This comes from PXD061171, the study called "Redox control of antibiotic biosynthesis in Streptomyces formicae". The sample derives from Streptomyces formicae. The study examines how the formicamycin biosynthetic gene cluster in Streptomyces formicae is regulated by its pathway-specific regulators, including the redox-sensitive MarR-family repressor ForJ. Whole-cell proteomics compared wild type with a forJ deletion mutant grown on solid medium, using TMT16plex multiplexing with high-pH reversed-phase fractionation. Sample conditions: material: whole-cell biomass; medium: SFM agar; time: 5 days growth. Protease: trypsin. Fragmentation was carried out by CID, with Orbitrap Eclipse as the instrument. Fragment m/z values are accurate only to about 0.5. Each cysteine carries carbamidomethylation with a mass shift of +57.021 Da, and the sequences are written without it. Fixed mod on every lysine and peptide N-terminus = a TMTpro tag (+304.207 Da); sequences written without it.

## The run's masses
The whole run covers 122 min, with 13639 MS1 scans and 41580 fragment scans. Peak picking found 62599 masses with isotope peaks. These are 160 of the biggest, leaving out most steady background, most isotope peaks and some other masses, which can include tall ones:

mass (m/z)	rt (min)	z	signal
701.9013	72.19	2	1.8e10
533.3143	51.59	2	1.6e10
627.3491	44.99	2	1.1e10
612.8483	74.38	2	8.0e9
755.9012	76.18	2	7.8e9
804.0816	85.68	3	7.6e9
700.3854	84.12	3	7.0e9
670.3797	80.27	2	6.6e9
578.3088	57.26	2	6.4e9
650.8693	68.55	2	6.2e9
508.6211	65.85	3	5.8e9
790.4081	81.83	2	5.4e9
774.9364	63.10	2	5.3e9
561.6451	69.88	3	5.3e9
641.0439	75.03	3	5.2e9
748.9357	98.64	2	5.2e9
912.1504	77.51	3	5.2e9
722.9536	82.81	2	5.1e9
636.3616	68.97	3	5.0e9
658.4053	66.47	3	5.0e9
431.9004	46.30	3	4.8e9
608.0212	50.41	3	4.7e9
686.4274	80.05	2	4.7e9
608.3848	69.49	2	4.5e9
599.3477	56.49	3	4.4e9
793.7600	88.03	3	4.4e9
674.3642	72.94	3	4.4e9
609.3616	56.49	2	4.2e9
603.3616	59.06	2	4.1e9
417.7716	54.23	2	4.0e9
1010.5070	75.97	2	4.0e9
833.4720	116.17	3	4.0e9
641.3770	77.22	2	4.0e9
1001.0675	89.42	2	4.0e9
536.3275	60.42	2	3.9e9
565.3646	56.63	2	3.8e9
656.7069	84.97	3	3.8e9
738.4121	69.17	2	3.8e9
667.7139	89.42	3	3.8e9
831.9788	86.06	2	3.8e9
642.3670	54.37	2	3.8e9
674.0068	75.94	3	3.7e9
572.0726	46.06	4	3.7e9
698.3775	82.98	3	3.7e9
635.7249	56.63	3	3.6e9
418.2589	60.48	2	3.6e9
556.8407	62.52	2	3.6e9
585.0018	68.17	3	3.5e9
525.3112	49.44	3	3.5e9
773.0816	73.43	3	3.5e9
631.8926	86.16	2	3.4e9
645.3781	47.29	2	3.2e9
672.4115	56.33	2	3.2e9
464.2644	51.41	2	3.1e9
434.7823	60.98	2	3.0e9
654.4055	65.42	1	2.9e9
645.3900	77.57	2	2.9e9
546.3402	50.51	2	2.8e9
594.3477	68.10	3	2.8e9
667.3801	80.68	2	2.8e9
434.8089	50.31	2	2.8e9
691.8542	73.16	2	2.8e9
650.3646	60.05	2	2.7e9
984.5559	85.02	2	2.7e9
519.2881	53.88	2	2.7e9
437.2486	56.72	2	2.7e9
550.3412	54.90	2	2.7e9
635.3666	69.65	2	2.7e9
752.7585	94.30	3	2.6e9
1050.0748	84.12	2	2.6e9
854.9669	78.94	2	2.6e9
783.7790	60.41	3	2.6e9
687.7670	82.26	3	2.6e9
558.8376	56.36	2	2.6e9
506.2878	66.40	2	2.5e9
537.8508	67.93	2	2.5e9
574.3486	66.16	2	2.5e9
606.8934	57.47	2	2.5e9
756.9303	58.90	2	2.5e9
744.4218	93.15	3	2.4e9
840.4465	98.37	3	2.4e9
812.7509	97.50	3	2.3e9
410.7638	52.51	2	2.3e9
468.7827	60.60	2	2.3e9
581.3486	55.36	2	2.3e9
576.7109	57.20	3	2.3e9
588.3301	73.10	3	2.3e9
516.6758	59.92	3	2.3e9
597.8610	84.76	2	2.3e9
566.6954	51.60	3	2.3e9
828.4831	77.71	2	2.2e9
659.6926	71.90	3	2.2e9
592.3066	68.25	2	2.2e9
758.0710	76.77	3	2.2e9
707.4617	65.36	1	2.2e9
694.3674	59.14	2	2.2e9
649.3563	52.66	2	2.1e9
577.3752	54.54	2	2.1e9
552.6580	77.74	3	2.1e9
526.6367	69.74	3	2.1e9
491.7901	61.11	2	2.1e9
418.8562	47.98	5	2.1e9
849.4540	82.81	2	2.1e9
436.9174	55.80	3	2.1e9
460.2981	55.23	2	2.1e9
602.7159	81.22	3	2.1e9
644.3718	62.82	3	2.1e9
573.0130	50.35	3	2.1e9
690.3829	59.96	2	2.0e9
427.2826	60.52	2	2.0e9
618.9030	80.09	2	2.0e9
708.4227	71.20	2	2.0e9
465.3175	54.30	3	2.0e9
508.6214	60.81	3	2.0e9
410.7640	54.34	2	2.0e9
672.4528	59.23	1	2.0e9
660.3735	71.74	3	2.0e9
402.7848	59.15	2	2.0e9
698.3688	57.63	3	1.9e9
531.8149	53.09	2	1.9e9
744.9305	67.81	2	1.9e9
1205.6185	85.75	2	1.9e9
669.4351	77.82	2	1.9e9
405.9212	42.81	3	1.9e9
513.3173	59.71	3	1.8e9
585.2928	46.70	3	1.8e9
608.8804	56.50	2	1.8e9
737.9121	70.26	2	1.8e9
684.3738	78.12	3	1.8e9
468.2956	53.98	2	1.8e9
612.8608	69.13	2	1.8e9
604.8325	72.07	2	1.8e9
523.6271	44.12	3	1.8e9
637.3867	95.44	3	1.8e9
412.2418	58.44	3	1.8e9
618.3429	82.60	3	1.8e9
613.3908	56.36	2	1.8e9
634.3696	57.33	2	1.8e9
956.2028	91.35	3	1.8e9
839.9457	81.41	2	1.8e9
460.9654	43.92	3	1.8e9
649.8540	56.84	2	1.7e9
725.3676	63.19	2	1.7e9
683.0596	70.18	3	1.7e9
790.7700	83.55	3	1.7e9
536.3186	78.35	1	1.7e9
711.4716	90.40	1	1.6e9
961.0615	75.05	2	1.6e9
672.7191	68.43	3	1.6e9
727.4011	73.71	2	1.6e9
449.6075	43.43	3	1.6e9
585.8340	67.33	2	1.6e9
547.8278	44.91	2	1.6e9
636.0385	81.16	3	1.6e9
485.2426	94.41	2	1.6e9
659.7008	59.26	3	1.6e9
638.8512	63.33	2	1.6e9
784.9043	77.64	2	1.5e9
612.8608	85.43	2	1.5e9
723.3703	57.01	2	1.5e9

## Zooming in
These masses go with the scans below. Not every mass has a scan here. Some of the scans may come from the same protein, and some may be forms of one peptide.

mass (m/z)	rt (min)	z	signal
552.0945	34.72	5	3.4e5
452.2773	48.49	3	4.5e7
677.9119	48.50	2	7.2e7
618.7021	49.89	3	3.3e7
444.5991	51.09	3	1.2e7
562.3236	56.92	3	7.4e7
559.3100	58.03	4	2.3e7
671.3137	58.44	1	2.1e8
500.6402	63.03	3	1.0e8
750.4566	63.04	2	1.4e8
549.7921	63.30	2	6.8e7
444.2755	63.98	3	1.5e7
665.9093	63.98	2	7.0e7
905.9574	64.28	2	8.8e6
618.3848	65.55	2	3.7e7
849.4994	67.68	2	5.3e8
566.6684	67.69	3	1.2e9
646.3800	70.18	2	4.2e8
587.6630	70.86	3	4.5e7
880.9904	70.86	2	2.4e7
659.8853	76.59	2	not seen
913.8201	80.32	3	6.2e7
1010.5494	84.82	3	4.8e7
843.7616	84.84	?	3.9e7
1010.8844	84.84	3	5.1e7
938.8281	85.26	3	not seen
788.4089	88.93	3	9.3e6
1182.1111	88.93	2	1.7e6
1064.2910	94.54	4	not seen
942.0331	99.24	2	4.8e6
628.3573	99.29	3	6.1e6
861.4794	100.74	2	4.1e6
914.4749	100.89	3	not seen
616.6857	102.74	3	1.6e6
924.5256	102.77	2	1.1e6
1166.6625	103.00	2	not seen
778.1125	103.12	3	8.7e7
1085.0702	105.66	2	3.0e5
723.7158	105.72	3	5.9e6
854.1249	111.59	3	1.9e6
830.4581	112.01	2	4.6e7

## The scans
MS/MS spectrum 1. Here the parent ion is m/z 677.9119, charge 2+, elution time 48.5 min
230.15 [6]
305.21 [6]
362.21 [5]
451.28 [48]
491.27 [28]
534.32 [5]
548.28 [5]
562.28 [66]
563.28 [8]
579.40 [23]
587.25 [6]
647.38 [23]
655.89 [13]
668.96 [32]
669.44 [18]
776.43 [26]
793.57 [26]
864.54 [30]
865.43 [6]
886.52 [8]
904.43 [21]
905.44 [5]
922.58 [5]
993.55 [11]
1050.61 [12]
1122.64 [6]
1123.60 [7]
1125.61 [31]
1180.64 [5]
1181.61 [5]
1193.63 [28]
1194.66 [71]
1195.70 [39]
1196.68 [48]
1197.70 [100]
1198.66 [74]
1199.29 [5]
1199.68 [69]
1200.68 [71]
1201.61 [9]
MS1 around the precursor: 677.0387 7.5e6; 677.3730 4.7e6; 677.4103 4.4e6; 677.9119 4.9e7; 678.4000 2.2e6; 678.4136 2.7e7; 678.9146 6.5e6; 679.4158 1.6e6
Best match: GEAITQK
P(correct): 98%
Peaks accounted for:
| m/z | ion |
|---|---|
| 451.28 | y1 |
| 579.40 | y2 |
| 793.57 | y4 |
| 864.54 | y5 |
| 993.55 | y6 |
| 362.21 | b1 |
| 491.27 | b2 |
| 562.28 | b3 |
| 776.43 | b5 |
| 904.43 | b6 |
| 886.52 | b6-H2O |
| 534.32 | a3 |
| 647.38 | a4 |
| 668.96 | parent-H2O++ |
| 563.28 | b3 isotope |
| 865.43 | y5 isotope |
| 905.44 | b6 isotope |

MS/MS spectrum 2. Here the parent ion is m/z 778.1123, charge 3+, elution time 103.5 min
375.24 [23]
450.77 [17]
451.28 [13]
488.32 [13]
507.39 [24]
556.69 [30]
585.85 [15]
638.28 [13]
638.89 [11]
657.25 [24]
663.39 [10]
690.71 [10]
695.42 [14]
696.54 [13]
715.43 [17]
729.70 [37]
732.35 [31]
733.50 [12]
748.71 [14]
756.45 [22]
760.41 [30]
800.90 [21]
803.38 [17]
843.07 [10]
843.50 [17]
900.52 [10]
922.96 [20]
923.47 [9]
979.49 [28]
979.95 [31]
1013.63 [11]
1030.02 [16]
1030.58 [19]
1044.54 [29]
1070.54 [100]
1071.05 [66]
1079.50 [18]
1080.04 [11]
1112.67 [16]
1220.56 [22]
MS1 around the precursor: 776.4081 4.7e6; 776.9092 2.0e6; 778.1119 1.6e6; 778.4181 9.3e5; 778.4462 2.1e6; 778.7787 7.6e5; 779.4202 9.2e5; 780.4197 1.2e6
Best match: VVVIGAGIVGCSLADELTVR
P(correct): 90%
Peaks accounted for:
| m/z | ion |
|---|---|
| 375.24 | y3 |
| 488.32 | y4 |
| 732.35 | y6 |
| 803.38 | y7 |
| 1220.56 | y11 |
| 715.43 | b4 |
| 843.50 | b6 |
| 900.52 | b7 |
| 1013.63 | b8 |
| 1112.67 | b9 |
| 585.85 | b10++ |
| 922.96 | b16++ |
| 979.95 | b17++ |
| 1030.02 | b18++ |
| 1079.50 | b19++ |
| 756.45 | b13-H2O++ |
| 1070.54 | b19-H2O++ |
| 733.50 | y6 isotope |

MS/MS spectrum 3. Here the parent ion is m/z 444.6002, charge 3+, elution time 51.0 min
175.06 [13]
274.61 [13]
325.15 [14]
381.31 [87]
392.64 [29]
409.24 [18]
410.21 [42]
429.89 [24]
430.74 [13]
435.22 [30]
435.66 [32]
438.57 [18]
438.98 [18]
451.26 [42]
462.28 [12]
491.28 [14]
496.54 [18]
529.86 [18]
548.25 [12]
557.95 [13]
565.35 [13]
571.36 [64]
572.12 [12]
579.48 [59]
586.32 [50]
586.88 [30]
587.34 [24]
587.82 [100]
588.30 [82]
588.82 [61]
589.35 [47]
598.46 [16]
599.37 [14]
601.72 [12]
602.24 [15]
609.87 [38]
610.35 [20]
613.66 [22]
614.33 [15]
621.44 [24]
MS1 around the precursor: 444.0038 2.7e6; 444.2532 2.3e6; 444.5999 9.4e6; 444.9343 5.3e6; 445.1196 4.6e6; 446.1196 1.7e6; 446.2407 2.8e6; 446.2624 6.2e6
Best match: WNRPVTVR
P(correct): 98%
Peaks accounted for:
| m/z | ion |
|---|---|
| 175.06 | y1 |
| 571.36 | y5 |
| 491.28 | b1 |
| 381.31 | b3++ |
| 429.89 | b4++ |
| 529.86 | b6++ |
| 579.48 | b7++ |

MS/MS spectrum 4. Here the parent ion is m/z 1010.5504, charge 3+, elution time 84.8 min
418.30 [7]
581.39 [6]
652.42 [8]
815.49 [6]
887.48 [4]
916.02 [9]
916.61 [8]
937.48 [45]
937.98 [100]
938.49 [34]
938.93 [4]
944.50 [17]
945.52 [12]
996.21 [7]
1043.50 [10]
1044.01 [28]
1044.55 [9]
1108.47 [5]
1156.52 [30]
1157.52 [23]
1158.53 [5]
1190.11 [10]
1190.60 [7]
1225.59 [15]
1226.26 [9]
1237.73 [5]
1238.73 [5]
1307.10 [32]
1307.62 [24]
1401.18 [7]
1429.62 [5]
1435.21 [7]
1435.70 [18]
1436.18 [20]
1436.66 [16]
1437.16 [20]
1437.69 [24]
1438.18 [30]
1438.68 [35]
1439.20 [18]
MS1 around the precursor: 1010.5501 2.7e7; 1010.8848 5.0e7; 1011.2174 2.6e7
Best match: LYAYEPDTPGAGPRPLTPLSAVGGGLR
P(correct): 90%
Peaks accounted for:
| m/z | ion |
|---|---|
| 1237.73 | y13 |
| 887.48 | y19++ |
| 937.98 | y20++ |
| 1108.47 | y23++ |
| 1190.11 | y24++ |
| 1225.59 | y25++ |
| 1307.10 | y26++ |
| 418.30 | b1 |
| 581.39 | b2 |
| 652.42 | b3 |
| 815.49 | b4 |
| 944.50 | b5 |
| 1156.52 | b7 |
| 916.61 | a5 |
| 1043.50 | y22++ or b17-H2O++ |
| 1238.73 | y13 isotope |

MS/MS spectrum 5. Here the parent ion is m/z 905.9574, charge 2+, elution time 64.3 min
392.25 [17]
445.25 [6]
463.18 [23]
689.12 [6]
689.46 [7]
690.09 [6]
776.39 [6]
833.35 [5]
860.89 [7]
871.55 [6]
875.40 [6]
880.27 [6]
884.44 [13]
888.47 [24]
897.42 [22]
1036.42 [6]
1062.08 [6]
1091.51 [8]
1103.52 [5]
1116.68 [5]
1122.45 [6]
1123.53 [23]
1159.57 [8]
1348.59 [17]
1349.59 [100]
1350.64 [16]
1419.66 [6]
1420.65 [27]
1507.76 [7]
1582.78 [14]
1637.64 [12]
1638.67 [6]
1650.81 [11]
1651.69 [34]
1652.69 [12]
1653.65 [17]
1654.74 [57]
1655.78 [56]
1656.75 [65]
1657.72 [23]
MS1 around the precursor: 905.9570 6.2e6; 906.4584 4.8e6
Best match: unassigned

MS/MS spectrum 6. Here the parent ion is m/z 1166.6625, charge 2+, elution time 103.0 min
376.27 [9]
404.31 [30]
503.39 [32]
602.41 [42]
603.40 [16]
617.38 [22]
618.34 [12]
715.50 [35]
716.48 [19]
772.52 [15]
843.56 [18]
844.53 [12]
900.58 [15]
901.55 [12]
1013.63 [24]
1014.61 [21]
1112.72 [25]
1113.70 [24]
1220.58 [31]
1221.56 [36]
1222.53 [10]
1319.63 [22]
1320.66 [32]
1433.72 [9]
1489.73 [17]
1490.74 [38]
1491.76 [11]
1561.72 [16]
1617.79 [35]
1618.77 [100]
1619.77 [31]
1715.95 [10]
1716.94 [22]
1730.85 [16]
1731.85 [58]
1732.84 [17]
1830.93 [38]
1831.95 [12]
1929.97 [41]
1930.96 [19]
Same neutral mass as scan 2, at another charge. Shared peaks include that scan's b4, b6, b7, b8, b9 and y11.
Best match: VVVIGAGIVGCSLADELTVR
P(correct): 99%
Peaks accounted for:
| m/z | ion |
|---|---|
| 617.38 | y5 |
| 1220.58 | y11 |
| 1319.63 | y12 |
| 1489.73 | y14 |
| 1617.79 | y16 |
| 1730.85 | y17 |
| 404.31 | b1 |
| 503.39 | b2 |
| 602.41 | b3 |
| 715.50 | b4 |
| 772.52 | b5 |
| 843.56 | b6 |
| 900.58 | b7 |
| 1013.63 | b8 |
| 1112.72 | b9 |
| 1715.95 | b15 |
| 376.27 | a1 |
| 603.40 | b3 isotope |
| 618.34 | y5 isotope |
| 716.48 | b4 isotope |
| 844.53 | b6 isotope |

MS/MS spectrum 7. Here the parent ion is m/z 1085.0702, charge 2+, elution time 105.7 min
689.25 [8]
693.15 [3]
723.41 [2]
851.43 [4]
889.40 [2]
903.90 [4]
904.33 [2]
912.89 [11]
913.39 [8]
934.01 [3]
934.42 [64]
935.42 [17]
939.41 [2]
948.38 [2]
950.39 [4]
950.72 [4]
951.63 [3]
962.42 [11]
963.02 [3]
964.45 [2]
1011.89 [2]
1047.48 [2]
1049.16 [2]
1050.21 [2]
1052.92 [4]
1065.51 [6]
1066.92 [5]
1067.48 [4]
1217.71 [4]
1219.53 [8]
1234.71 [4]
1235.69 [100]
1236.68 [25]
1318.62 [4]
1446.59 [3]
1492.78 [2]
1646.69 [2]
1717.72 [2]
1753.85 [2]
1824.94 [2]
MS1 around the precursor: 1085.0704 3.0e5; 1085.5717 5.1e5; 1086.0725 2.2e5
Best match: FASLQVDGLPCFNAVGGL
P(correct): 99%
Peaks accounted for:
| m/z | ion |
|---|---|
| 934.42 | y9 |
| 1219.53 | y12 |
| 1318.62 | y13 |
| 1446.59 | y14 |
| 1646.69 | y16 |
| 723.41 | b4 |
| 851.43 | b5 |
| 950.39 | b6 |
| 1065.51 | b7 |
| 1235.69 | b9 |
| 1492.78 | b11 |
| 1753.85 | b13 |
| 1824.94 | b14 |
| 1217.71 | b9-H2O |
| 935.42 | y9 isotope |
| 1236.68 | b9 isotope |

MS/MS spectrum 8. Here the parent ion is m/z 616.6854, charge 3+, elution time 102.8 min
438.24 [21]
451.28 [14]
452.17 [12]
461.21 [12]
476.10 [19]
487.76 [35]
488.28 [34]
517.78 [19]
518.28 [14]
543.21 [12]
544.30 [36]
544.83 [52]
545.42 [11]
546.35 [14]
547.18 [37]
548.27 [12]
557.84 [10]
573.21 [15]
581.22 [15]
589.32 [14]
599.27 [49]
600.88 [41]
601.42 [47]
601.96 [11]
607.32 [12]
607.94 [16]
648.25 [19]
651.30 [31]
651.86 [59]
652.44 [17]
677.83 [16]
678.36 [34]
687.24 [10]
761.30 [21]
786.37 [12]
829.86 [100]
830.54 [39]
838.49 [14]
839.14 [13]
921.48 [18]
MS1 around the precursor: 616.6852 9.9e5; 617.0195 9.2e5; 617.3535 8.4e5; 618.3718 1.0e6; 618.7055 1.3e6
Best match: FPAVGVVLITADTSPG
P(correct): 90%
Peaks accounted for:
| m/z | ion |
|---|---|
| 476.10 | y5 |
| 547.18 | y6 |
| 648.25 | y7 |
| 761.30 | y8 |
| 544.83 | b8++ |
| 600.88 | b9++ |
| 651.86 | b10++ |
| 687.24 | b11++ |
| 838.49 | b14++ |
| 548.27 | y6 isotope |

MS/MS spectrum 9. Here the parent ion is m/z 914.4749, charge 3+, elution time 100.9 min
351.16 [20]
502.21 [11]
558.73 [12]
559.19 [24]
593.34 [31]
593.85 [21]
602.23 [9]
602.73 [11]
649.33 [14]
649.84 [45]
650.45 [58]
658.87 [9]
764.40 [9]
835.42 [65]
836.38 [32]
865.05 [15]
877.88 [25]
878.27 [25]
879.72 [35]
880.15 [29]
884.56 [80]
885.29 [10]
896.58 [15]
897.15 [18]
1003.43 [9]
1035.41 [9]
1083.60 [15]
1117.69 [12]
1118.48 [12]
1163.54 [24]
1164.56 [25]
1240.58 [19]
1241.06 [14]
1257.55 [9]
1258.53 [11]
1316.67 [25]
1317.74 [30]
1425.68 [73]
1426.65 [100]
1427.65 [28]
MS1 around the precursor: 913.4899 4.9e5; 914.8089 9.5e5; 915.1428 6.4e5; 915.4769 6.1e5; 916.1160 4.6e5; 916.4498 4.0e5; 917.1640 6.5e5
Best match: CADLAPALSLPAPAAEQALADQPF
P(correct): 60%
Alternatives: anything else, 40%
Peaks accounted for:
| m/z | ion |
|---|---|
| 1257.55 | y12 |
| 1425.68 | y14 |
| 764.40 | b4 |
| 835.42 | b5 |
| 1003.43 | b7 |
| 1316.67 | b10 |
| 658.87 | b10++ |
| 1240.58 | b22++ or y12-NH3 |
| 836.38 | b5 isotope |

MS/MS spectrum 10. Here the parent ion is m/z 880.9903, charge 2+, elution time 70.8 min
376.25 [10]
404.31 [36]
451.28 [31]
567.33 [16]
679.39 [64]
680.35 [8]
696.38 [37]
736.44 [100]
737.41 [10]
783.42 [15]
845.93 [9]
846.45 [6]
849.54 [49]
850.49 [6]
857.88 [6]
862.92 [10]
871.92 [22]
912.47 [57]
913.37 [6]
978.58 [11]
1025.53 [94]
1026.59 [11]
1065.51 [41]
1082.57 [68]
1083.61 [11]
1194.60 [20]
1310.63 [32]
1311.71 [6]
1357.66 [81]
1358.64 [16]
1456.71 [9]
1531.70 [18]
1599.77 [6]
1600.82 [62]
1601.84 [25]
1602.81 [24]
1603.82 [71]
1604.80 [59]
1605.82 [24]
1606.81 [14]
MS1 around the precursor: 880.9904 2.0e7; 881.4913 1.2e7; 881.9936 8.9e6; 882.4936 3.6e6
Best match: VYESELGPMK
P(correct): 99%
Peaks accounted for:
| m/z | ion |
|---|---|
| 451.28 | y1 |
| 679.39 | y3 |
| 736.44 | y4 |
| 849.54 | y5 |
| 978.58 | y6 |
| 1065.51 | y7 |
| 1194.60 | y8 |
| 1357.66 | y9 |
| 404.31 | b1 |
| 567.33 | b2 |
| 696.38 | b3 |
| 783.42 | b4 |
| 912.47 | b5 |
| 1025.53 | b6 |
| 1082.57 | b7 |
| 1310.63 | b9 |
| 376.25 | a1 |
| 871.92 | parent-H2O++ |
| 680.35 | y3 isotope |
| 737.41 | y4 isotope |
| 850.49 | y5 isotope |
| 913.37 | b5 isotope |
| 1026.59 | b6 isotope |
| 1083.61 | b7 isotope |
| 1311.71 | b9 isotope |
| 1358.64 | y9 isotope |

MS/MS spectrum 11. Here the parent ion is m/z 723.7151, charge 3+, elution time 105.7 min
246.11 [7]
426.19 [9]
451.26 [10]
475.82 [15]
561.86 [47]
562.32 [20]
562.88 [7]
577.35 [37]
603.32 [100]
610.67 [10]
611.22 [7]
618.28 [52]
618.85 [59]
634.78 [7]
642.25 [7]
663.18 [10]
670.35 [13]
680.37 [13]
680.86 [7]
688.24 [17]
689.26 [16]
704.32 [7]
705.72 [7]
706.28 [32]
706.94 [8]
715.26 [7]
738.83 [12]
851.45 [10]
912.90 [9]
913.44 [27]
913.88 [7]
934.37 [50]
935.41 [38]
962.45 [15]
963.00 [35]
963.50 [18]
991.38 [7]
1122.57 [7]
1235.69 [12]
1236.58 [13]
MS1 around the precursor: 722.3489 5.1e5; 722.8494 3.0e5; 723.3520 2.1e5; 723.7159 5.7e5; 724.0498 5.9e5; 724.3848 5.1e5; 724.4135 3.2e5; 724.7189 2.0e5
Same neutral mass as scan 7, in a different charge state and at about the same time. Shared peaks include that scan's b5, b9 and y9.
Best match: FASLQVDGLPCFNAVGGL
P(correct): 90%
Peaks accounted for:
| m/z | ion |
|---|---|
| 246.11 | y3 |
| 934.37 | y9 |
| 851.45 | b5 |
| 426.19 | b5++ |
| 475.82 | b6++ |
| 1122.57 | b8 |
| 561.86 | b8++ |
| 1235.69 | b9 |
| 618.28 | b9++ |
| 913.44 | b14++ |
| 962.45 | b15++ |
| 991.38 | b16++ |

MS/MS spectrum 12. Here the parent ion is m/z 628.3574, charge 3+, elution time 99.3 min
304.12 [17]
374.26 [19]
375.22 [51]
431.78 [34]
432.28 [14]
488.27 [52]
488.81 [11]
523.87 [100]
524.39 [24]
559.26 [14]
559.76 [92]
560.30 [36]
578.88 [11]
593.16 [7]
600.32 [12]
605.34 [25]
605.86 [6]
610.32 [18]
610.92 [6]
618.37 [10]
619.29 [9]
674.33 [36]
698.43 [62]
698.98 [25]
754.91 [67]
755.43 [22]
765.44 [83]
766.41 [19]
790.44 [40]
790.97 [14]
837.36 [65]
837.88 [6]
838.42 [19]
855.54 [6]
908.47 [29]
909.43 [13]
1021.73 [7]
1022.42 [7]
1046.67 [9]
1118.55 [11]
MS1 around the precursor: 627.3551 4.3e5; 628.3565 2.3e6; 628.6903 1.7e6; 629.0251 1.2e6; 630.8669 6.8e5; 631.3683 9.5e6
Best match: IVTFPLAYDALAER
P(correct): 99%
Peaks accounted for:
| m/z | ion |
|---|---|
| 304.12 | y2 |
| 375.22 | y3 |
| 488.27 | y4 |
| 559.26 | y5 |
| 674.33 | y6 |
| 837.36 | y7 |
| 908.47 | y8 |
| 1118.55 | y10 |
| 559.76 | y10++ |
| 618.37 | b3 |
| 765.44 | b4 |
| 431.78 | b5++ |
| 1046.67 | b7 |
| 523.87 | b7++ |
| 605.34 | b8++ |
| 698.43 | b10++ |
| 754.91 | b11++ |
| 790.44 | b12++ |
| 600.32 | b3-H2O |
| 766.41 | b4 isotope |
| 909.43 | y8 isotope |

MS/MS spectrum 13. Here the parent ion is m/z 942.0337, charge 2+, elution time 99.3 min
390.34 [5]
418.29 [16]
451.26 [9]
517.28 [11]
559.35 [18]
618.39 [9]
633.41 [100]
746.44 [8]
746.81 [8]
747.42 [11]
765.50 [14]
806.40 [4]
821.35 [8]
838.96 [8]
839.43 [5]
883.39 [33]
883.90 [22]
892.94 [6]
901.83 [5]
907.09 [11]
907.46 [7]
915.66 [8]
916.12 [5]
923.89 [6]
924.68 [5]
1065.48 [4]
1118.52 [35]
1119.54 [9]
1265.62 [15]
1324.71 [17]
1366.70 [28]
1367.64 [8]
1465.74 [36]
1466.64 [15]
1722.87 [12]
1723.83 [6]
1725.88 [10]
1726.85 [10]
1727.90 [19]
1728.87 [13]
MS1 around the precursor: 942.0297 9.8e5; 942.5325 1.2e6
Same neutral mass as scan 12, in a different charge state and at about the same time. Shared peaks include that scan's b3, b4, y5 and y10.
Best match: IVTFPLAYDALAER
P(correct): 85%
Alternatives: anything else, 15%
Peaks accounted for:
| m/z | ion |
|---|---|
| 559.35 | y5 |
| 1118.52 | y10 |
| 1265.62 | y11 |
| 633.41 | y11++ |
| 1366.70 | y12 |
| 1465.74 | y13 |
| 418.29 | b1 |
| 517.28 | b2 |
| 618.39 | b3 |
| 765.50 | b4 |
| 1324.71 | b9 |
| 747.42 | b4-H2O |
| 390.34 | a1 |
| 1119.54 | y10 isotope |
| 1367.64 | y12 isotope |
| 1466.64 | y13 isotope |

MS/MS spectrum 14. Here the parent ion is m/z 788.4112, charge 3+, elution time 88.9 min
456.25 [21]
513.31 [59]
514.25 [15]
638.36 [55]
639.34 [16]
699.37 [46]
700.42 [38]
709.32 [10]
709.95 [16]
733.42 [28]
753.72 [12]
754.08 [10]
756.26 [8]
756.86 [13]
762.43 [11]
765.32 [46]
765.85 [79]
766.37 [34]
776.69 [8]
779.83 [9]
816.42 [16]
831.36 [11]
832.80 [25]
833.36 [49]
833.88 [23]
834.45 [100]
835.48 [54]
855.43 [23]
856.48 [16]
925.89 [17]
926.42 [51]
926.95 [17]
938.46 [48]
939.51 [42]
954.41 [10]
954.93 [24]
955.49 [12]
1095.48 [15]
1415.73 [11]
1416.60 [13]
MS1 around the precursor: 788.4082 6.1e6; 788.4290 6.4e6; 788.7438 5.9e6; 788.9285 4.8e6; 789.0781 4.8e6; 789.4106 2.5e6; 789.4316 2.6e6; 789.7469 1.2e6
Best match: ISDITPGTCCVGVWGPLAR
P(correct): 90%
Peaks accounted for:
| m/z | ion |
|---|---|
| 456.25 | y4 |
| 513.31 | y5 |
| 699.37 | y6 |
| 855.43 | y8 |
| 765.85 | y14++ |
| 733.42 | b4 |
| 834.45 | b5 |
| 833.36 | b13++ |
| 926.42 | b14++ |
| 954.93 | b15++ |
| 1095.48 | b18++ |
| 756.86 | y14-NH3++ or y14-H2O++ |
| 514.25 | y5 isotope |
| 835.48 | b5 isotope |
| 856.48 | y8 isotope |

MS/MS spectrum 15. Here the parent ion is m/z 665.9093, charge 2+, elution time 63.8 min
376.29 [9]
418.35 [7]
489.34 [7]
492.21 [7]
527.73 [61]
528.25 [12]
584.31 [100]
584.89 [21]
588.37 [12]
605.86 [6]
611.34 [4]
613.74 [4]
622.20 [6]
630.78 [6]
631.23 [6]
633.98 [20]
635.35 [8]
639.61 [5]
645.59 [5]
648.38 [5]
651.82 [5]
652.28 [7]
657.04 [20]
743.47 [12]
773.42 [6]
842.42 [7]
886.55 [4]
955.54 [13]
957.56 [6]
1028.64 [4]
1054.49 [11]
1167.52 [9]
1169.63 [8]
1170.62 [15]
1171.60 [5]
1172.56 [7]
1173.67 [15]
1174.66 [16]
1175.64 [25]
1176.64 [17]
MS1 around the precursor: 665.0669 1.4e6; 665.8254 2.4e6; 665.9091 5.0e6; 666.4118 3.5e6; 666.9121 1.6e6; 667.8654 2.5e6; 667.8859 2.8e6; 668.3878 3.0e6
Best match: ALVGQLAAQR
P(correct): 99%
Peaks accounted for:
| m/z | ion |
|---|---|
| 743.47 | y7 |
| 842.42 | y8 |
| 955.54 | y9 |
| 376.29 | b1 |
| 489.34 | b2 |
| 588.37 | b3 |
| 645.59 | b4 |
| 773.42 | b5 |
| 886.55 | b6 |
| 957.56 | b7 |
| 1028.64 | b8 |
| 657.04 | parent-H2O++ |

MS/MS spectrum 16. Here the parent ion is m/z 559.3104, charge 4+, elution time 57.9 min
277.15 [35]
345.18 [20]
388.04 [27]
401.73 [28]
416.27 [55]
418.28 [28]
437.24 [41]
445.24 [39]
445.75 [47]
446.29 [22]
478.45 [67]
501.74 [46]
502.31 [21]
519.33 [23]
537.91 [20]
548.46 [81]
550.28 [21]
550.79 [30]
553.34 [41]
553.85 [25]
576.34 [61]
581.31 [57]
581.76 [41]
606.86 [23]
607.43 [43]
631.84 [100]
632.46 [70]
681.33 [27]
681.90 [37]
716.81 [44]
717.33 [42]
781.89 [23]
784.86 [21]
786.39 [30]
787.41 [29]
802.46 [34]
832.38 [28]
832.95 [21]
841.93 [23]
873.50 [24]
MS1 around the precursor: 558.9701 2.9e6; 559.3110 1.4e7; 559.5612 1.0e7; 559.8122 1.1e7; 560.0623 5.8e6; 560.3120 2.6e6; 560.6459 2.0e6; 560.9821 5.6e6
Best match: LTGPEAVTHQETIHAIGR
P(correct): 99%
Peaks accounted for:
| m/z | ion |
|---|---|
| 345.18 | y3 |
| 416.27 | y4 |
| 553.34 | y5 |
| 277.15 | y5++ |
| 581.31 | y10++ |
| 388.04 | y10+++ |
| 631.84 | y11++ |
| 681.33 | y12++ |
| 716.81 | y13++ |
| 478.45 | y13+++ |
| 781.89 | y14++ |
| 553.85 | y15+++ |
| 418.28 | b1 |
| 519.33 | b2 |
| 576.34 | b3 |
| 802.46 | b5 |
| 401.73 | b5++ |
| 873.50 | b6 |
| 784.86 | b12++ |
| 841.93 | b13++ |
| 548.46 | a3 |
| 832.95 | b13-NH3++ or b13-H2O++ |

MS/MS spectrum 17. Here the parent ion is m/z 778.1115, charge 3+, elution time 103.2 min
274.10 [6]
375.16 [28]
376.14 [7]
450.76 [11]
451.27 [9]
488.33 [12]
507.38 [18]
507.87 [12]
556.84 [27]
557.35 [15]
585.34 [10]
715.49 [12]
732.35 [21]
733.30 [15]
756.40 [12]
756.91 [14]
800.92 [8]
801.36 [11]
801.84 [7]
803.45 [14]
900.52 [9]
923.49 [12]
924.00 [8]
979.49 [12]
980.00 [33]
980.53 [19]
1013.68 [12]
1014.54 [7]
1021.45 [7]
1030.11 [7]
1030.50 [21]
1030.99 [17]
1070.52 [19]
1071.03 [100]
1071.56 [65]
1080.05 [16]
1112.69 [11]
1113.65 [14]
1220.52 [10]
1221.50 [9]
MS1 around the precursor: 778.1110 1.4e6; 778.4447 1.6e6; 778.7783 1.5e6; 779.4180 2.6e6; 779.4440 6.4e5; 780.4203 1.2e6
The same neutral mass as scan 6, in a different charge state and at about the same time. Recurring here: that scan's b4, b7, b8, b9 and y11.
Best match: VVVIGAGIVGCSLADELTVR
P(correct): 90%
Peaks accounted for:
| m/z | ion |
|---|---|
| 274.10 | y2 |
| 375.16 | y3 |
| 488.33 | y4 |
| 732.35 | y6 |
| 803.45 | y7 |
| 1220.52 | y11 |
| 715.49 | b4 |
| 900.52 | b7 |
| 450.76 | b7++ |
| 1013.68 | b8 |
| 507.38 | b8++ |
| 1112.69 | b9 |
| 556.84 | b9++ |
| 585.34 | b10++ |
| 923.49 | b16++ |
| 980.00 | b17++ |
| 1030.50 | b18++ |
| 1080.05 | b19++ |
| 756.40 | b13-H2O++ |
| 1071.03 | b19-H2O++ |
| 801.36 | b14++ or y16-NH3++ |
| 376.14 | y3 isotope |
| 1014.54 | b8 isotope |
| 1221.50 | y11 isotope |

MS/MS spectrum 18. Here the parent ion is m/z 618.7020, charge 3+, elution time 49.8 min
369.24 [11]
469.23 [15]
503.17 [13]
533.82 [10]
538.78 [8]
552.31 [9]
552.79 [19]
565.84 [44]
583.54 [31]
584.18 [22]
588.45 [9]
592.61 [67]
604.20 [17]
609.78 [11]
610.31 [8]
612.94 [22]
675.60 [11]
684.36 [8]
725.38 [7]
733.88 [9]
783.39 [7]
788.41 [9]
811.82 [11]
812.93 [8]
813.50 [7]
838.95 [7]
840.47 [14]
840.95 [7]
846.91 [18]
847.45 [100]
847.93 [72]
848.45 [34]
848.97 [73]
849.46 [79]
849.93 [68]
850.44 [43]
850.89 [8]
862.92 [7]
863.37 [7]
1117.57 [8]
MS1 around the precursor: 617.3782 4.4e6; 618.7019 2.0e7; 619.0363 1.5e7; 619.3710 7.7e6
Best match: KAEETVTVVNR
P(correct): 90%
Peaks accounted for:
| m/z | ion |
|---|---|
| 588.45 | y5 |
| 788.41 | y7 |
| 1117.57 | y10 |
| 369.24 | b1++ |
| 533.82 | b4++ |
| 584.18 | b5++ |
| 684.36 | b7++ |
| 733.88 | b8++ |
| 783.39 | b9++ |
| 840.47 | b10++ |
| 675.60 | b7-H2O++ |
| 469.23 | y4-H2O or b3++ |
| 612.94 | parent-H2O+++ |

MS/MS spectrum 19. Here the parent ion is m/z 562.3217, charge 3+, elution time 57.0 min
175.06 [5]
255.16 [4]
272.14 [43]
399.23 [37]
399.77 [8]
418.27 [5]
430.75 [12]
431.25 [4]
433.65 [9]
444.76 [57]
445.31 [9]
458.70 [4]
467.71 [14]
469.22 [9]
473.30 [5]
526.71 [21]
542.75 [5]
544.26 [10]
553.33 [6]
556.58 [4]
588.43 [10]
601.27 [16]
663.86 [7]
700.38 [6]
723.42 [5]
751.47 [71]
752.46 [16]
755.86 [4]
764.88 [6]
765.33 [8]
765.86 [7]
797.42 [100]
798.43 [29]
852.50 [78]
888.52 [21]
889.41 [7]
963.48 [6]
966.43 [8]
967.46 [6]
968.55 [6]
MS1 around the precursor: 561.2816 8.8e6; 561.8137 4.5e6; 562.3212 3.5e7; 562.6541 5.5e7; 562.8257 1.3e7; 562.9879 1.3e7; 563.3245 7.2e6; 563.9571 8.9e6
Best match: IGLYHPVQNPSR
P(correct): 99%
Peaks accounted for:
| m/z | ion |
|---|---|
| 175.06 | y1 |
| 473.30 | y4 |
| 601.27 | y5 |
| 700.38 | y6 |
| 797.42 | y7 |
| 399.23 | y7++ |
| 467.71 | y8++ |
| 418.27 | b1 |
| 588.43 | b3 |
| 751.47 | b4 |
| 888.52 | b5 |
| 444.76 | b5++ |
| 542.75 | b7++ |
| 663.86 | b9++ |
| 755.86 | b11++ |
| 458.70 | y8-H2O++ |
| 752.46 | b4 isotope |
| 798.43 | y7 isotope |
| 889.41 | b5 isotope |

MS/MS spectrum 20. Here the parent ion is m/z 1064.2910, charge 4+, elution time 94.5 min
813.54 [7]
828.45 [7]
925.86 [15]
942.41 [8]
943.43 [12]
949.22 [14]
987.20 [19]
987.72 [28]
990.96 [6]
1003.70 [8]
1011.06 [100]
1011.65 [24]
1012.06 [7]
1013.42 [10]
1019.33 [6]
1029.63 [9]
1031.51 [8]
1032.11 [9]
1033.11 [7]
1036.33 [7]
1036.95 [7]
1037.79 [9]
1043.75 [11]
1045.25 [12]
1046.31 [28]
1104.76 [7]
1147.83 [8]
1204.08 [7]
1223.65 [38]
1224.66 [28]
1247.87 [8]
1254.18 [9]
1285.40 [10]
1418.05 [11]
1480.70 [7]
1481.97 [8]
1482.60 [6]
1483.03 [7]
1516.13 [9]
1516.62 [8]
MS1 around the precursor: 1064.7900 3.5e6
Best match: QQELGAVFLEGGGWERPHWYEANAPLAEGIELPER as its M+1 isotope
P(correct): 85%
Alternatives: anything else, 15%
Peaks accounted for:
| m/z | ion |
|---|---|
| 813.54 | y7 |
| 942.41 | y8 |
| 1013.42 | y9 |
| 1223.65 | y11 |
| 1418.05 | y25++ |
| 1482.60 | y26++ |
| 1031.51 | b16++ |
| 949.22 | b22+++ |
| 1516.13 | b24++ |
| 1011.06 | b24+++ |
| 1147.83 | b28+++ |
| 1224.66 | y11 isotope |

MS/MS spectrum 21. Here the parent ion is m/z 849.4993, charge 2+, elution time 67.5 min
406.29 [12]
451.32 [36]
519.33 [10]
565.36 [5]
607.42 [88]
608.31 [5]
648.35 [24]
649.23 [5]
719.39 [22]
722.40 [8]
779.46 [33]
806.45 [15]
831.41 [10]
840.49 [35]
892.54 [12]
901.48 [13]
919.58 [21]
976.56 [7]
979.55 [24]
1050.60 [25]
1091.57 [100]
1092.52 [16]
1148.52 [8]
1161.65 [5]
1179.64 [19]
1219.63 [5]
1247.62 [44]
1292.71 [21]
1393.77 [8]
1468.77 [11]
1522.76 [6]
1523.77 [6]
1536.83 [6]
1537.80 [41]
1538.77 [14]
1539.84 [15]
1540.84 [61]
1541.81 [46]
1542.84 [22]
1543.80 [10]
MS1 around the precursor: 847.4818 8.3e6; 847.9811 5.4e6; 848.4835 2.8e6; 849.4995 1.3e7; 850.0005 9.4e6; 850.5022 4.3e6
Best match: TIEASLGDGVK
P(correct): 99%
Peaks accounted for:
| m/z | ion |
|---|---|
| 451.32 | y1 |
| 607.42 | y3 |
| 722.40 | y4 |
| 779.46 | y5 |
| 892.54 | y6 |
| 979.55 | y7 |
| 1050.60 | y8 |
| 1179.64 | y9 |
| 1292.71 | y10 |
| 406.29 | b1 |
| 519.33 | b2 |
| 648.35 | b3 |
| 719.39 | b4 |
| 806.45 | b5 |
| 919.58 | b6 |
| 976.56 | b7 |
| 1091.57 | b8 |
| 1148.52 | b9 |
| 1247.62 | b10 |
| 1161.65 | y9-H2O |
| 901.48 | b6-H2O |
| 1219.63 | a10 |
| 840.49 | parent-H2O++ |
| 608.31 | y3 isotope |
| 649.23 | b3 isotope |
| 1092.52 | b8 isotope |

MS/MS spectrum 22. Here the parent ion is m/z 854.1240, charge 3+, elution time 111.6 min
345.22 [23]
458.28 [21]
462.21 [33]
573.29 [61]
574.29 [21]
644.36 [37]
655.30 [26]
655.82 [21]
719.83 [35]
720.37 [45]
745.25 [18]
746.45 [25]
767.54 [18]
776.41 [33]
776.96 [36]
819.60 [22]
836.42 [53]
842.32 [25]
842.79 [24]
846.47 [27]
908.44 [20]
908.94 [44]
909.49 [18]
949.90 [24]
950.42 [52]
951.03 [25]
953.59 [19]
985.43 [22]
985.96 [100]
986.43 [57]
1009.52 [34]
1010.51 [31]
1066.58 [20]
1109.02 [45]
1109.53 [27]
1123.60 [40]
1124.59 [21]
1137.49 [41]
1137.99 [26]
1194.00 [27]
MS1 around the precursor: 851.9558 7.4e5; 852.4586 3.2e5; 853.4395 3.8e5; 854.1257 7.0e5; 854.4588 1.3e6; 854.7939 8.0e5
Best match: LSYVGELGWELYTTADLGLR
P(correct): 99%
Peaks accounted for:
| m/z | ion |
|---|---|
| 345.22 | y3 |
| 458.28 | y4 |
| 573.29 | y5 |
| 644.36 | y6 |
| 846.47 | y8 |
| 1009.52 | y9 |
| 953.59 | b6 |
| 1066.58 | b7 |
| 1123.60 | b8 |
| 655.30 | b9++ |
| 720.37 | b10++ |
| 776.41 | b11++ |
| 908.94 | b13++ |
| 1109.02 | b17++ |
| 1137.49 | b18++ |
| 1194.00 | b19++ |
| 949.90 | b14-H2O++ |
| 985.43 | b15-H2O++ |
| 767.54 | b4 or b11-H2O++ |
| 574.29 | y5 isotope |
| 1124.59 | b8 isotope |

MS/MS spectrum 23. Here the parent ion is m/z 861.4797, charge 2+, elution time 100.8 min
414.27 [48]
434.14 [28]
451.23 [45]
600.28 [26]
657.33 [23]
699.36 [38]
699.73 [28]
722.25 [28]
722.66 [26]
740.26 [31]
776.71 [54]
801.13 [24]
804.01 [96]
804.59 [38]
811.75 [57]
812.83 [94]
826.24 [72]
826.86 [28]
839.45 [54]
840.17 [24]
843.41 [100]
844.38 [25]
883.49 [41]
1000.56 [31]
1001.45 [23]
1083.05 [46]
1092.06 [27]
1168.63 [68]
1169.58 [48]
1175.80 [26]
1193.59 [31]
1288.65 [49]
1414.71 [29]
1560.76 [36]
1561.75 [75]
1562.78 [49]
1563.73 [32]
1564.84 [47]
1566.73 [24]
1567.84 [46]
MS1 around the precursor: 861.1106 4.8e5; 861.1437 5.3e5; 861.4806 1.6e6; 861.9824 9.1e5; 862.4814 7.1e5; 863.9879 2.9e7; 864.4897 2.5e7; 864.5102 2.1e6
Best match: ELYEGLLAAWRP
P(correct): 99%
Peaks accounted for:
| m/z | ion |
|---|---|
| 600.28 | y5 |
| 883.49 | y8 |
| 1288.65 | y11 |
| 434.14 | b1 |
| 839.45 | b4 |
| 1193.59 | b8 |
| 804.01 | b11++ |

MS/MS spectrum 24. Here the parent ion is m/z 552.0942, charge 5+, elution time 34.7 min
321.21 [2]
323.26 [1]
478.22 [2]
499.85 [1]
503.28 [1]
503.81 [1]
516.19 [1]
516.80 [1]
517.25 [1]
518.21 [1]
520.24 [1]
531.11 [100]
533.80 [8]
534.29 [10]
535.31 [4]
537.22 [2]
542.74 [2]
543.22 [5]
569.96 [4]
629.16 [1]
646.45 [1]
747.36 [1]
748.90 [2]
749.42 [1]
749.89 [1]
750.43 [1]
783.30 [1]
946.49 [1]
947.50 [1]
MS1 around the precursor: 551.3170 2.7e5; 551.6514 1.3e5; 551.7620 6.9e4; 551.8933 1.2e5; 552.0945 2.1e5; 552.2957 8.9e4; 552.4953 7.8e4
Best match: unknown

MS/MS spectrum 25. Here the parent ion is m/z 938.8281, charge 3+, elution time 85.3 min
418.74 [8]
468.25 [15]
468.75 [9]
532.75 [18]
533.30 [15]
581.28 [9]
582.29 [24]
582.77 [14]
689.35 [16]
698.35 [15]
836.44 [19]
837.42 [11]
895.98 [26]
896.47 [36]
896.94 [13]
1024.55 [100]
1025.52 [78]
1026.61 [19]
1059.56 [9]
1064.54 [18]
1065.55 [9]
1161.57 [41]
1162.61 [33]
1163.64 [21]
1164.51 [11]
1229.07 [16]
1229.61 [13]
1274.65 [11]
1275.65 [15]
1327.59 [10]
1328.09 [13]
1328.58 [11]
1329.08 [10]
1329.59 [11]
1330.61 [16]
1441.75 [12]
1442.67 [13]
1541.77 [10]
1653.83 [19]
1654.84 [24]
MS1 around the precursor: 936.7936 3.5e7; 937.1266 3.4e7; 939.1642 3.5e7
Best match: GAQQFVEVYDVIHPTQPLESPR
P(correct): 99%
Peaks accounted for:
| m/z | ion |
|---|---|
| 698.35 | y6 |
| 1024.55 | y9 |
| 1161.57 | y10 |
| 581.28 | y10++ |
| 1274.65 | y11 |
| 689.35 | b4 |
| 836.44 | b5 |
| 418.74 | b5++ |
| 468.25 | b6++ |
| 1064.54 | b7 |
| 532.75 | b7++ |
| 582.29 | b8++ |
| 1441.75 | b10 |
| 1653.83 | b12 |
| 896.47 | b13++ |
| 1229.07 | b19++ |
| 533.30 | a3 |
| 837.42 | b5 isotope |
| 1025.52 | y9 isotope |
| 1065.55 | b7 isotope |
| 1162.61 | y10 isotope |
| 1442.67 | b10 isotope |
| 1654.84 | b12 isotope |

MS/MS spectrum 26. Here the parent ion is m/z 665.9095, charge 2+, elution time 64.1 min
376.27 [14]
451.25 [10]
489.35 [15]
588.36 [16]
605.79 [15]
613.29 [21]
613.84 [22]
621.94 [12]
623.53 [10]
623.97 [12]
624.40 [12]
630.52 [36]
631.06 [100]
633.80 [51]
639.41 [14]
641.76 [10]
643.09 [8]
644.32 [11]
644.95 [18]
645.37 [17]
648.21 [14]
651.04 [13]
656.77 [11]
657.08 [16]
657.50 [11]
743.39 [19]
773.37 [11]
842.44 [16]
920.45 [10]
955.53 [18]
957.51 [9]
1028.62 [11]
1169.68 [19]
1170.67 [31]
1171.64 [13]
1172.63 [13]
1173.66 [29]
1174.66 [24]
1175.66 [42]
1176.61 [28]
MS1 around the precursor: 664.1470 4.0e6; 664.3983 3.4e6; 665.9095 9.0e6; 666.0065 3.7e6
Same precursor as scan 15 and at about the same time. The peaks in common include scan 15's b3, b4, b5, b7, b8, y7, y8 and y9.
Best match: ALVGQLAAQR
P(correct): 99%
Peaks accounted for:
| m/z | ion |
|---|---|
| 743.39 | y7 |
| 842.44 | y8 |
| 955.53 | y9 |
| 376.27 | b1 |
| 489.35 | b2 |
| 588.36 | b3 |
| 645.37 | b4 |
| 773.37 | b5 |
| 957.51 | b7 |
| 1028.62 | b8 |
| 657.08 | parent-H2O++ |

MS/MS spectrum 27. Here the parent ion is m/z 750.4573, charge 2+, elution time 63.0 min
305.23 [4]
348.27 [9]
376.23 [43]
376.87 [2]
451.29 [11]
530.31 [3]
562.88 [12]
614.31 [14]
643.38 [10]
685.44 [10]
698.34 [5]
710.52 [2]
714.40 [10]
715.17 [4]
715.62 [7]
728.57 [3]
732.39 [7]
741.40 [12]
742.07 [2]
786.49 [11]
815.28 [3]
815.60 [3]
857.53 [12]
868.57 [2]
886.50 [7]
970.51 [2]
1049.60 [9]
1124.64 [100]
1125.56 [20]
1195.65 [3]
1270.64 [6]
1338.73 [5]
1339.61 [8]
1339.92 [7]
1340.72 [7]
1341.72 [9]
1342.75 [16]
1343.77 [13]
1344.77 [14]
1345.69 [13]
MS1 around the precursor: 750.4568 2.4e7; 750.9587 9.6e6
Best match: APGLATAYK
P(correct): 99%
Peaks accounted for:
| m/z | ion |
|---|---|
| 451.29 | y1 |
| 614.31 | y2 |
| 685.44 | y3 |
| 786.49 | y4 |
| 857.53 | y5 |
| 970.51 | y6 |
| 1124.64 | y8 |
| 562.88 | y8++ |
| 376.23 | b1 |
| 530.31 | b3 |
| 643.38 | b4 |
| 714.40 | b5 |
| 815.60 | b6 |
| 886.50 | b7 |
| 1049.60 | b8 |
| 868.57 | b7-H2O |
| 348.27 | a1 |
| 741.40 | parent-H2O++ |
| 1125.56 | y8 isotope |

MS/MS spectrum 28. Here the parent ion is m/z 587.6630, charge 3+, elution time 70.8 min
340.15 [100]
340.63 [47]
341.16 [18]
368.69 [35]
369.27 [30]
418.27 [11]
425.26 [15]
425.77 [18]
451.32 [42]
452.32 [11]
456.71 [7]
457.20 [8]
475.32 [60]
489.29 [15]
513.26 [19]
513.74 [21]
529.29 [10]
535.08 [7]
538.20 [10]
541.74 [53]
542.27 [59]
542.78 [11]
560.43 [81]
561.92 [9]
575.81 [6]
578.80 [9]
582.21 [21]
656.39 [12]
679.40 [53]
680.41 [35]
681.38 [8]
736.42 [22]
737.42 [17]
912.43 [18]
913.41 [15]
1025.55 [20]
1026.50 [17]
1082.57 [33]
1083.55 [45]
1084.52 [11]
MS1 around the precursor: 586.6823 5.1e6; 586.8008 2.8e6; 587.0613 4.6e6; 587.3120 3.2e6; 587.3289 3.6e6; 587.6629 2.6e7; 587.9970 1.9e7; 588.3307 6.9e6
Same neutral mass as scan 10, at another charge and at about the same time. Shared peaks include scan 10's b5, b6, b7, y1, y3 and y4.
Best match: VYESELGPMK
P(correct): 99%
Peaks accounted for:
| m/z | ion |
|---|---|
| 451.32 | y1 |
| 679.40 | y3 |
| 340.15 | y3++ |
| 736.42 | y4 |
| 368.69 | y4++ |
| 425.26 | y5++ |
| 912.43 | b5 |
| 457.20 | b5++ |
| 1025.55 | b6 |
| 513.74 | b6++ |
| 1082.57 | b7 |
| 542.27 | b7++ |
| 452.32 | y1 isotope |

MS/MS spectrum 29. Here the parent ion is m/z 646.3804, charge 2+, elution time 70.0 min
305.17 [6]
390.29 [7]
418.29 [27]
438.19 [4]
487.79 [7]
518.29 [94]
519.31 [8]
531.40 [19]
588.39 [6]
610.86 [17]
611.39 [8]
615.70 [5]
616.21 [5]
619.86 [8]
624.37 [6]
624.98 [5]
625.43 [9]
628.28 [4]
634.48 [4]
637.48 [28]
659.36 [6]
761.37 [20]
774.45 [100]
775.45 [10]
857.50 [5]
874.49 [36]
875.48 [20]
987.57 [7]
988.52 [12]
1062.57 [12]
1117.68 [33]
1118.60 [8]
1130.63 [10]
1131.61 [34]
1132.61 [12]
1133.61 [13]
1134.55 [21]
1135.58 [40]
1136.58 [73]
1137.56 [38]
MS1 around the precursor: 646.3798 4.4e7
Best match: LLGADTLER
P(correct): 99%
Peaks accounted for:
| m/z | ion |
|---|---|
| 518.29 | y4 |
| 761.37 | y7 |
| 874.49 | y8 |
| 418.29 | b1 |
| 531.40 | b2 |
| 588.39 | b3 |
| 659.36 | b4 |
| 774.45 | b5 |
| 988.52 | b7 |
| 1117.68 | b8 |
| 616.21 | y5-NH3 |
| 390.29 | a1 |
| 637.48 | parent-H2O++ |
| 519.31 | y4 isotope |
| 775.45 | b5 isotope |
| 1118.60 | b8 isotope |

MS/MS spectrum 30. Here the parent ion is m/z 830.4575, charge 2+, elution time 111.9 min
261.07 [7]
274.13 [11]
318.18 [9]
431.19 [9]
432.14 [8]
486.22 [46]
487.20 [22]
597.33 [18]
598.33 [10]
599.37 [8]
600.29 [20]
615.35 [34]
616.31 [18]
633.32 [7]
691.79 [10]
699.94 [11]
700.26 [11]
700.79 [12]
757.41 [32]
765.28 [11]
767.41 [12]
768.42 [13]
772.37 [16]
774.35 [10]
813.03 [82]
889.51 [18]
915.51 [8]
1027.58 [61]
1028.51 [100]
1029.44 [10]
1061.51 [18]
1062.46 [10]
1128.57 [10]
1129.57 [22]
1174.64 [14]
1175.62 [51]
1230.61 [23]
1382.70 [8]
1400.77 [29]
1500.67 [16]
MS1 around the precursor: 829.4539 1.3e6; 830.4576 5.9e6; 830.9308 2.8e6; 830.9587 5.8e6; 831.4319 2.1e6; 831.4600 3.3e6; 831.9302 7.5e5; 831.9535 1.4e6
Best match: unidentified

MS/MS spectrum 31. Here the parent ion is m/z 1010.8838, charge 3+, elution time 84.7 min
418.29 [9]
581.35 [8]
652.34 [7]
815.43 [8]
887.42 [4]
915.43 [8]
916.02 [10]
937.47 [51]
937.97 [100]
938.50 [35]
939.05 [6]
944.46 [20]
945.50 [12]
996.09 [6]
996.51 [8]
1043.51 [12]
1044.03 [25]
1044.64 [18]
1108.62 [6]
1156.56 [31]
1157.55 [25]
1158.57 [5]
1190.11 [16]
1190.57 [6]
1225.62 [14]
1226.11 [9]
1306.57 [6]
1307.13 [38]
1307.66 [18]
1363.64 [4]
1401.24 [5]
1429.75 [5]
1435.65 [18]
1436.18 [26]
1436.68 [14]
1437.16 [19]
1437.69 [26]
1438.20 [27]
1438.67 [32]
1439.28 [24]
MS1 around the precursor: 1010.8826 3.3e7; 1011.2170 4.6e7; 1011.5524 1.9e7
Best match: LYAYEPDTPGAGPRPLTPLSAVGGGLR as its M+1 isotope
P(correct): 90%
Peaks accounted for:
| m/z | ion |
|---|---|
| 887.42 | y19++ |
| 937.97 | y20++ |
| 1190.11 | y24++ |
| 1225.62 | y25++ |
| 1307.13 | y26++ |
| 418.29 | b1 |
| 581.35 | b2 |
| 652.34 | b3 |
| 815.43 | b4 |
| 944.46 | b5 |
| 1156.56 | b7 |
| 1043.51 | y22++ or b17-H2O++ |

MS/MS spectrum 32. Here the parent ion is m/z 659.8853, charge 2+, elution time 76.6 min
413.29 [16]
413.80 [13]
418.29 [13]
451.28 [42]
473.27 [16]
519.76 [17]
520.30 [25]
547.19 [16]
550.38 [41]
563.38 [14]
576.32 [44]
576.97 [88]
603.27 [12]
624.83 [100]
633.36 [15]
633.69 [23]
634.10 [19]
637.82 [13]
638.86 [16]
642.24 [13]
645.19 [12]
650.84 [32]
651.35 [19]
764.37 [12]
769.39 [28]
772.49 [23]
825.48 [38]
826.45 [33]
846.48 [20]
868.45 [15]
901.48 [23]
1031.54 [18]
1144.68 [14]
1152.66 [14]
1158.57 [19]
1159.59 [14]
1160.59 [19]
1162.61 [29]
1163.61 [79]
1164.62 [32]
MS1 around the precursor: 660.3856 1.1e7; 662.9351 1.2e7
Best match: IEGLENALR
P(correct): 95%
Peaks accounted for:
| m/z | ion |
|---|---|
| 473.27 | y4 |
| 772.49 | y7 |
| 901.48 | y8 |
| 451.28 | y8++ |
| 418.29 | b1 |
| 547.19 | b2 |
| 846.48 | b5 |
| 1031.54 | b7 |
| 1144.68 | b8 |
| 576.32 | a3 |
| 650.84 | parent-H2O++ |

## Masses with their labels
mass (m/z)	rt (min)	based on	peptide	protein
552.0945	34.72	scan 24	no label	-
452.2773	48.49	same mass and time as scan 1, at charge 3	GEAITQK	rpsP
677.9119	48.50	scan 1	GEAITQK	rpsP
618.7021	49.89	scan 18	KAEETVTVVNR	Putative septum site-determining protein (A0A291QF65)
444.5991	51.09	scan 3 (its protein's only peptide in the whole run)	WNRPVTVR	BlaI/MecI/CopY family transcriptional regulator (A0ABY3WDB6) (rests on one peptide)
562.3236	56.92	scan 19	IGLYHPVQNPSR	rpsP
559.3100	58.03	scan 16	LTGPEAVTHQETIHAIGR	Oxidoreductase (A0A291Q661)
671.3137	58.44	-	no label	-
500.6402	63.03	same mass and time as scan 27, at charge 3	APGLATAYK	VWFA domain-containing protein (A0A291QCI0)
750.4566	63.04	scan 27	APGLATAYK	VWFA domain-containing protein (A0A291QCI0)
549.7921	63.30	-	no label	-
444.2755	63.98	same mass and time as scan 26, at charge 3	ALVGQLAAQR	Oxidoreductase (A0A291Q661)
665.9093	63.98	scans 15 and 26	ALVGQLAAQR	Oxidoreductase (A0A291Q661)
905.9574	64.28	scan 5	no label	-
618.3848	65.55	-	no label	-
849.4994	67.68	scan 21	TIEASLGDGVK	N-acetylneuraminate synthase (A0A291QES1)
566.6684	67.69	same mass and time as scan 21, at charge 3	TIEASLGDGVK	N-acetylneuraminate synthase (A0A291QES1)
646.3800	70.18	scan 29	LLGADTLER	Beta-lactamase class C penicillin binding protein (A0A291QKD1)
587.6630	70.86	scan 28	VYESELGPMK	N-acetylneuraminate synthase (A0A291QES1)
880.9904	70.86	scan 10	VYESELGPMK	N-acetylneuraminate synthase (A0A291QES1)
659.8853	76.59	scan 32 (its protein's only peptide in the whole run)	IEGLENALR	Sensor histidine kinase (A0A291QIZ8) (rests on one peptide)
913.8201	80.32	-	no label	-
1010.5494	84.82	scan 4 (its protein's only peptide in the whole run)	LYAYEPDTPGAGPRPLTPLSAVGGGLR	Putative acyl-peptide hydrolase (A0A291QK62) (rests on one peptide)
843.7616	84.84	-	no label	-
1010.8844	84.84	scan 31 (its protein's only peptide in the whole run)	LYAYEPDTPGAGPRPLTPLSAVGGGLR as its M+1 isotope	Putative acyl-peptide hydrolase (A0A291QK62) (rests on one peptide)
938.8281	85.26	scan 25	GAQQFVEVYDVIHPTQPLESPR	Dimethylglycine oxidase (A0A291Q3R3)
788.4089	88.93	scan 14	ISDITPGTCCVGVWGPLAR	Dimethylglycine oxidase (A0A291Q3R3)
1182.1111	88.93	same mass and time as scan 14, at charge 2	ISDITPGTCCVGVWGPLAR	Dimethylglycine oxidase (A0A291Q3R3)
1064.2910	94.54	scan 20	QQELGAVFLEGGGWERPHWYEANAPLAEGIELPER as its M+1 isotope	Dimethylglycine oxidase (A0A291Q3R3)
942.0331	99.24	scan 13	IVTFPLAYDALAER	Putative septum site-determining protein (A0A291QF65)
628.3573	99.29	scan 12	IVTFPLAYDALAER	Putative septum site-determining protein (A0A291QF65)
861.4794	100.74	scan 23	ELYEGLLAAWRP	VWFA domain-containing protein (A0A291QCI0)
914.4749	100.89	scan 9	CADLAPALSLPAPAAEQALADQPF (uncertain)	Beta-lactamase class C penicillin binding protein (A0A291QKD1), if the peptide is right
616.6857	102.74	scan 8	FPAVGVVLITADTSPG	Putative septum site-determining protein (A0A291QF65)
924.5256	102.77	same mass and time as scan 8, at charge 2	FPAVGVVLITADTSPG	Putative septum site-determining protein (A0A291QF65)
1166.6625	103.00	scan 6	VVVIGAGIVGCSLADELTVR	Dimethylglycine oxidase (A0A291Q3R3)
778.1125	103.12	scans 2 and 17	VVVIGAGIVGCSLADELTVR	Dimethylglycine oxidase (A0A291Q3R3)
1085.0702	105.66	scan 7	FASLQVDGLPCFNAVGGL	Dimethylglycine oxidase (A0A291Q3R3)
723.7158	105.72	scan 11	FASLQVDGLPCFNAVGGL	Dimethylglycine oxidase (A0A291Q3R3)
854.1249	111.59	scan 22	LSYVGELGWELYTTADLGLR	Dimethylglycine oxidase (A0A291Q3R3)
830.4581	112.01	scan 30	no label	-

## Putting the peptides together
- Scans 1 and 19: 2 peptides of Small ribosomal subunit protein bS16 (rpsP, A0A291QH74). These scans cover residues 37-48 and 118-124 of its 149 residues.
- Scans 2, 6, 7, 11, 14, 17, 20, 22 and 25: 6 peptides of Dimethylglycine oxidase (KY5_1140, A0A291Q3R3). These scans cover residues 10-29, 76-93, 410-431, 442-476, 585-603 and 639-658 of its 817 residues.
- Scans 8, 12, 13 and 18: 3 peptides of Putative septum site-determining protein (KY5_5138, A0A291QF65). These scans cover residues 81-96, 109-122 and 322-332 of its 541 residues.
- Scans 10, 21 and 28: 2 peptides of N-acetylneuraminate synthase (KY5_4998, A0A291QES1). These scans cover residues 273-283 and 285-294 of its 316 residues.
- Scans 15, 16 and 26: 2 peptides of Oxidoreductase (KY5_1978c, A0A291Q661). These scans cover residues 14-23 and 192-209 of its 283 residues.
- Scans 23 and 27: 2 peptides of VWFA domain-containing protein (KY5_4166c, A0A291QCI0). These scans cover residues 401-409 and 598-609 of its 609 residues.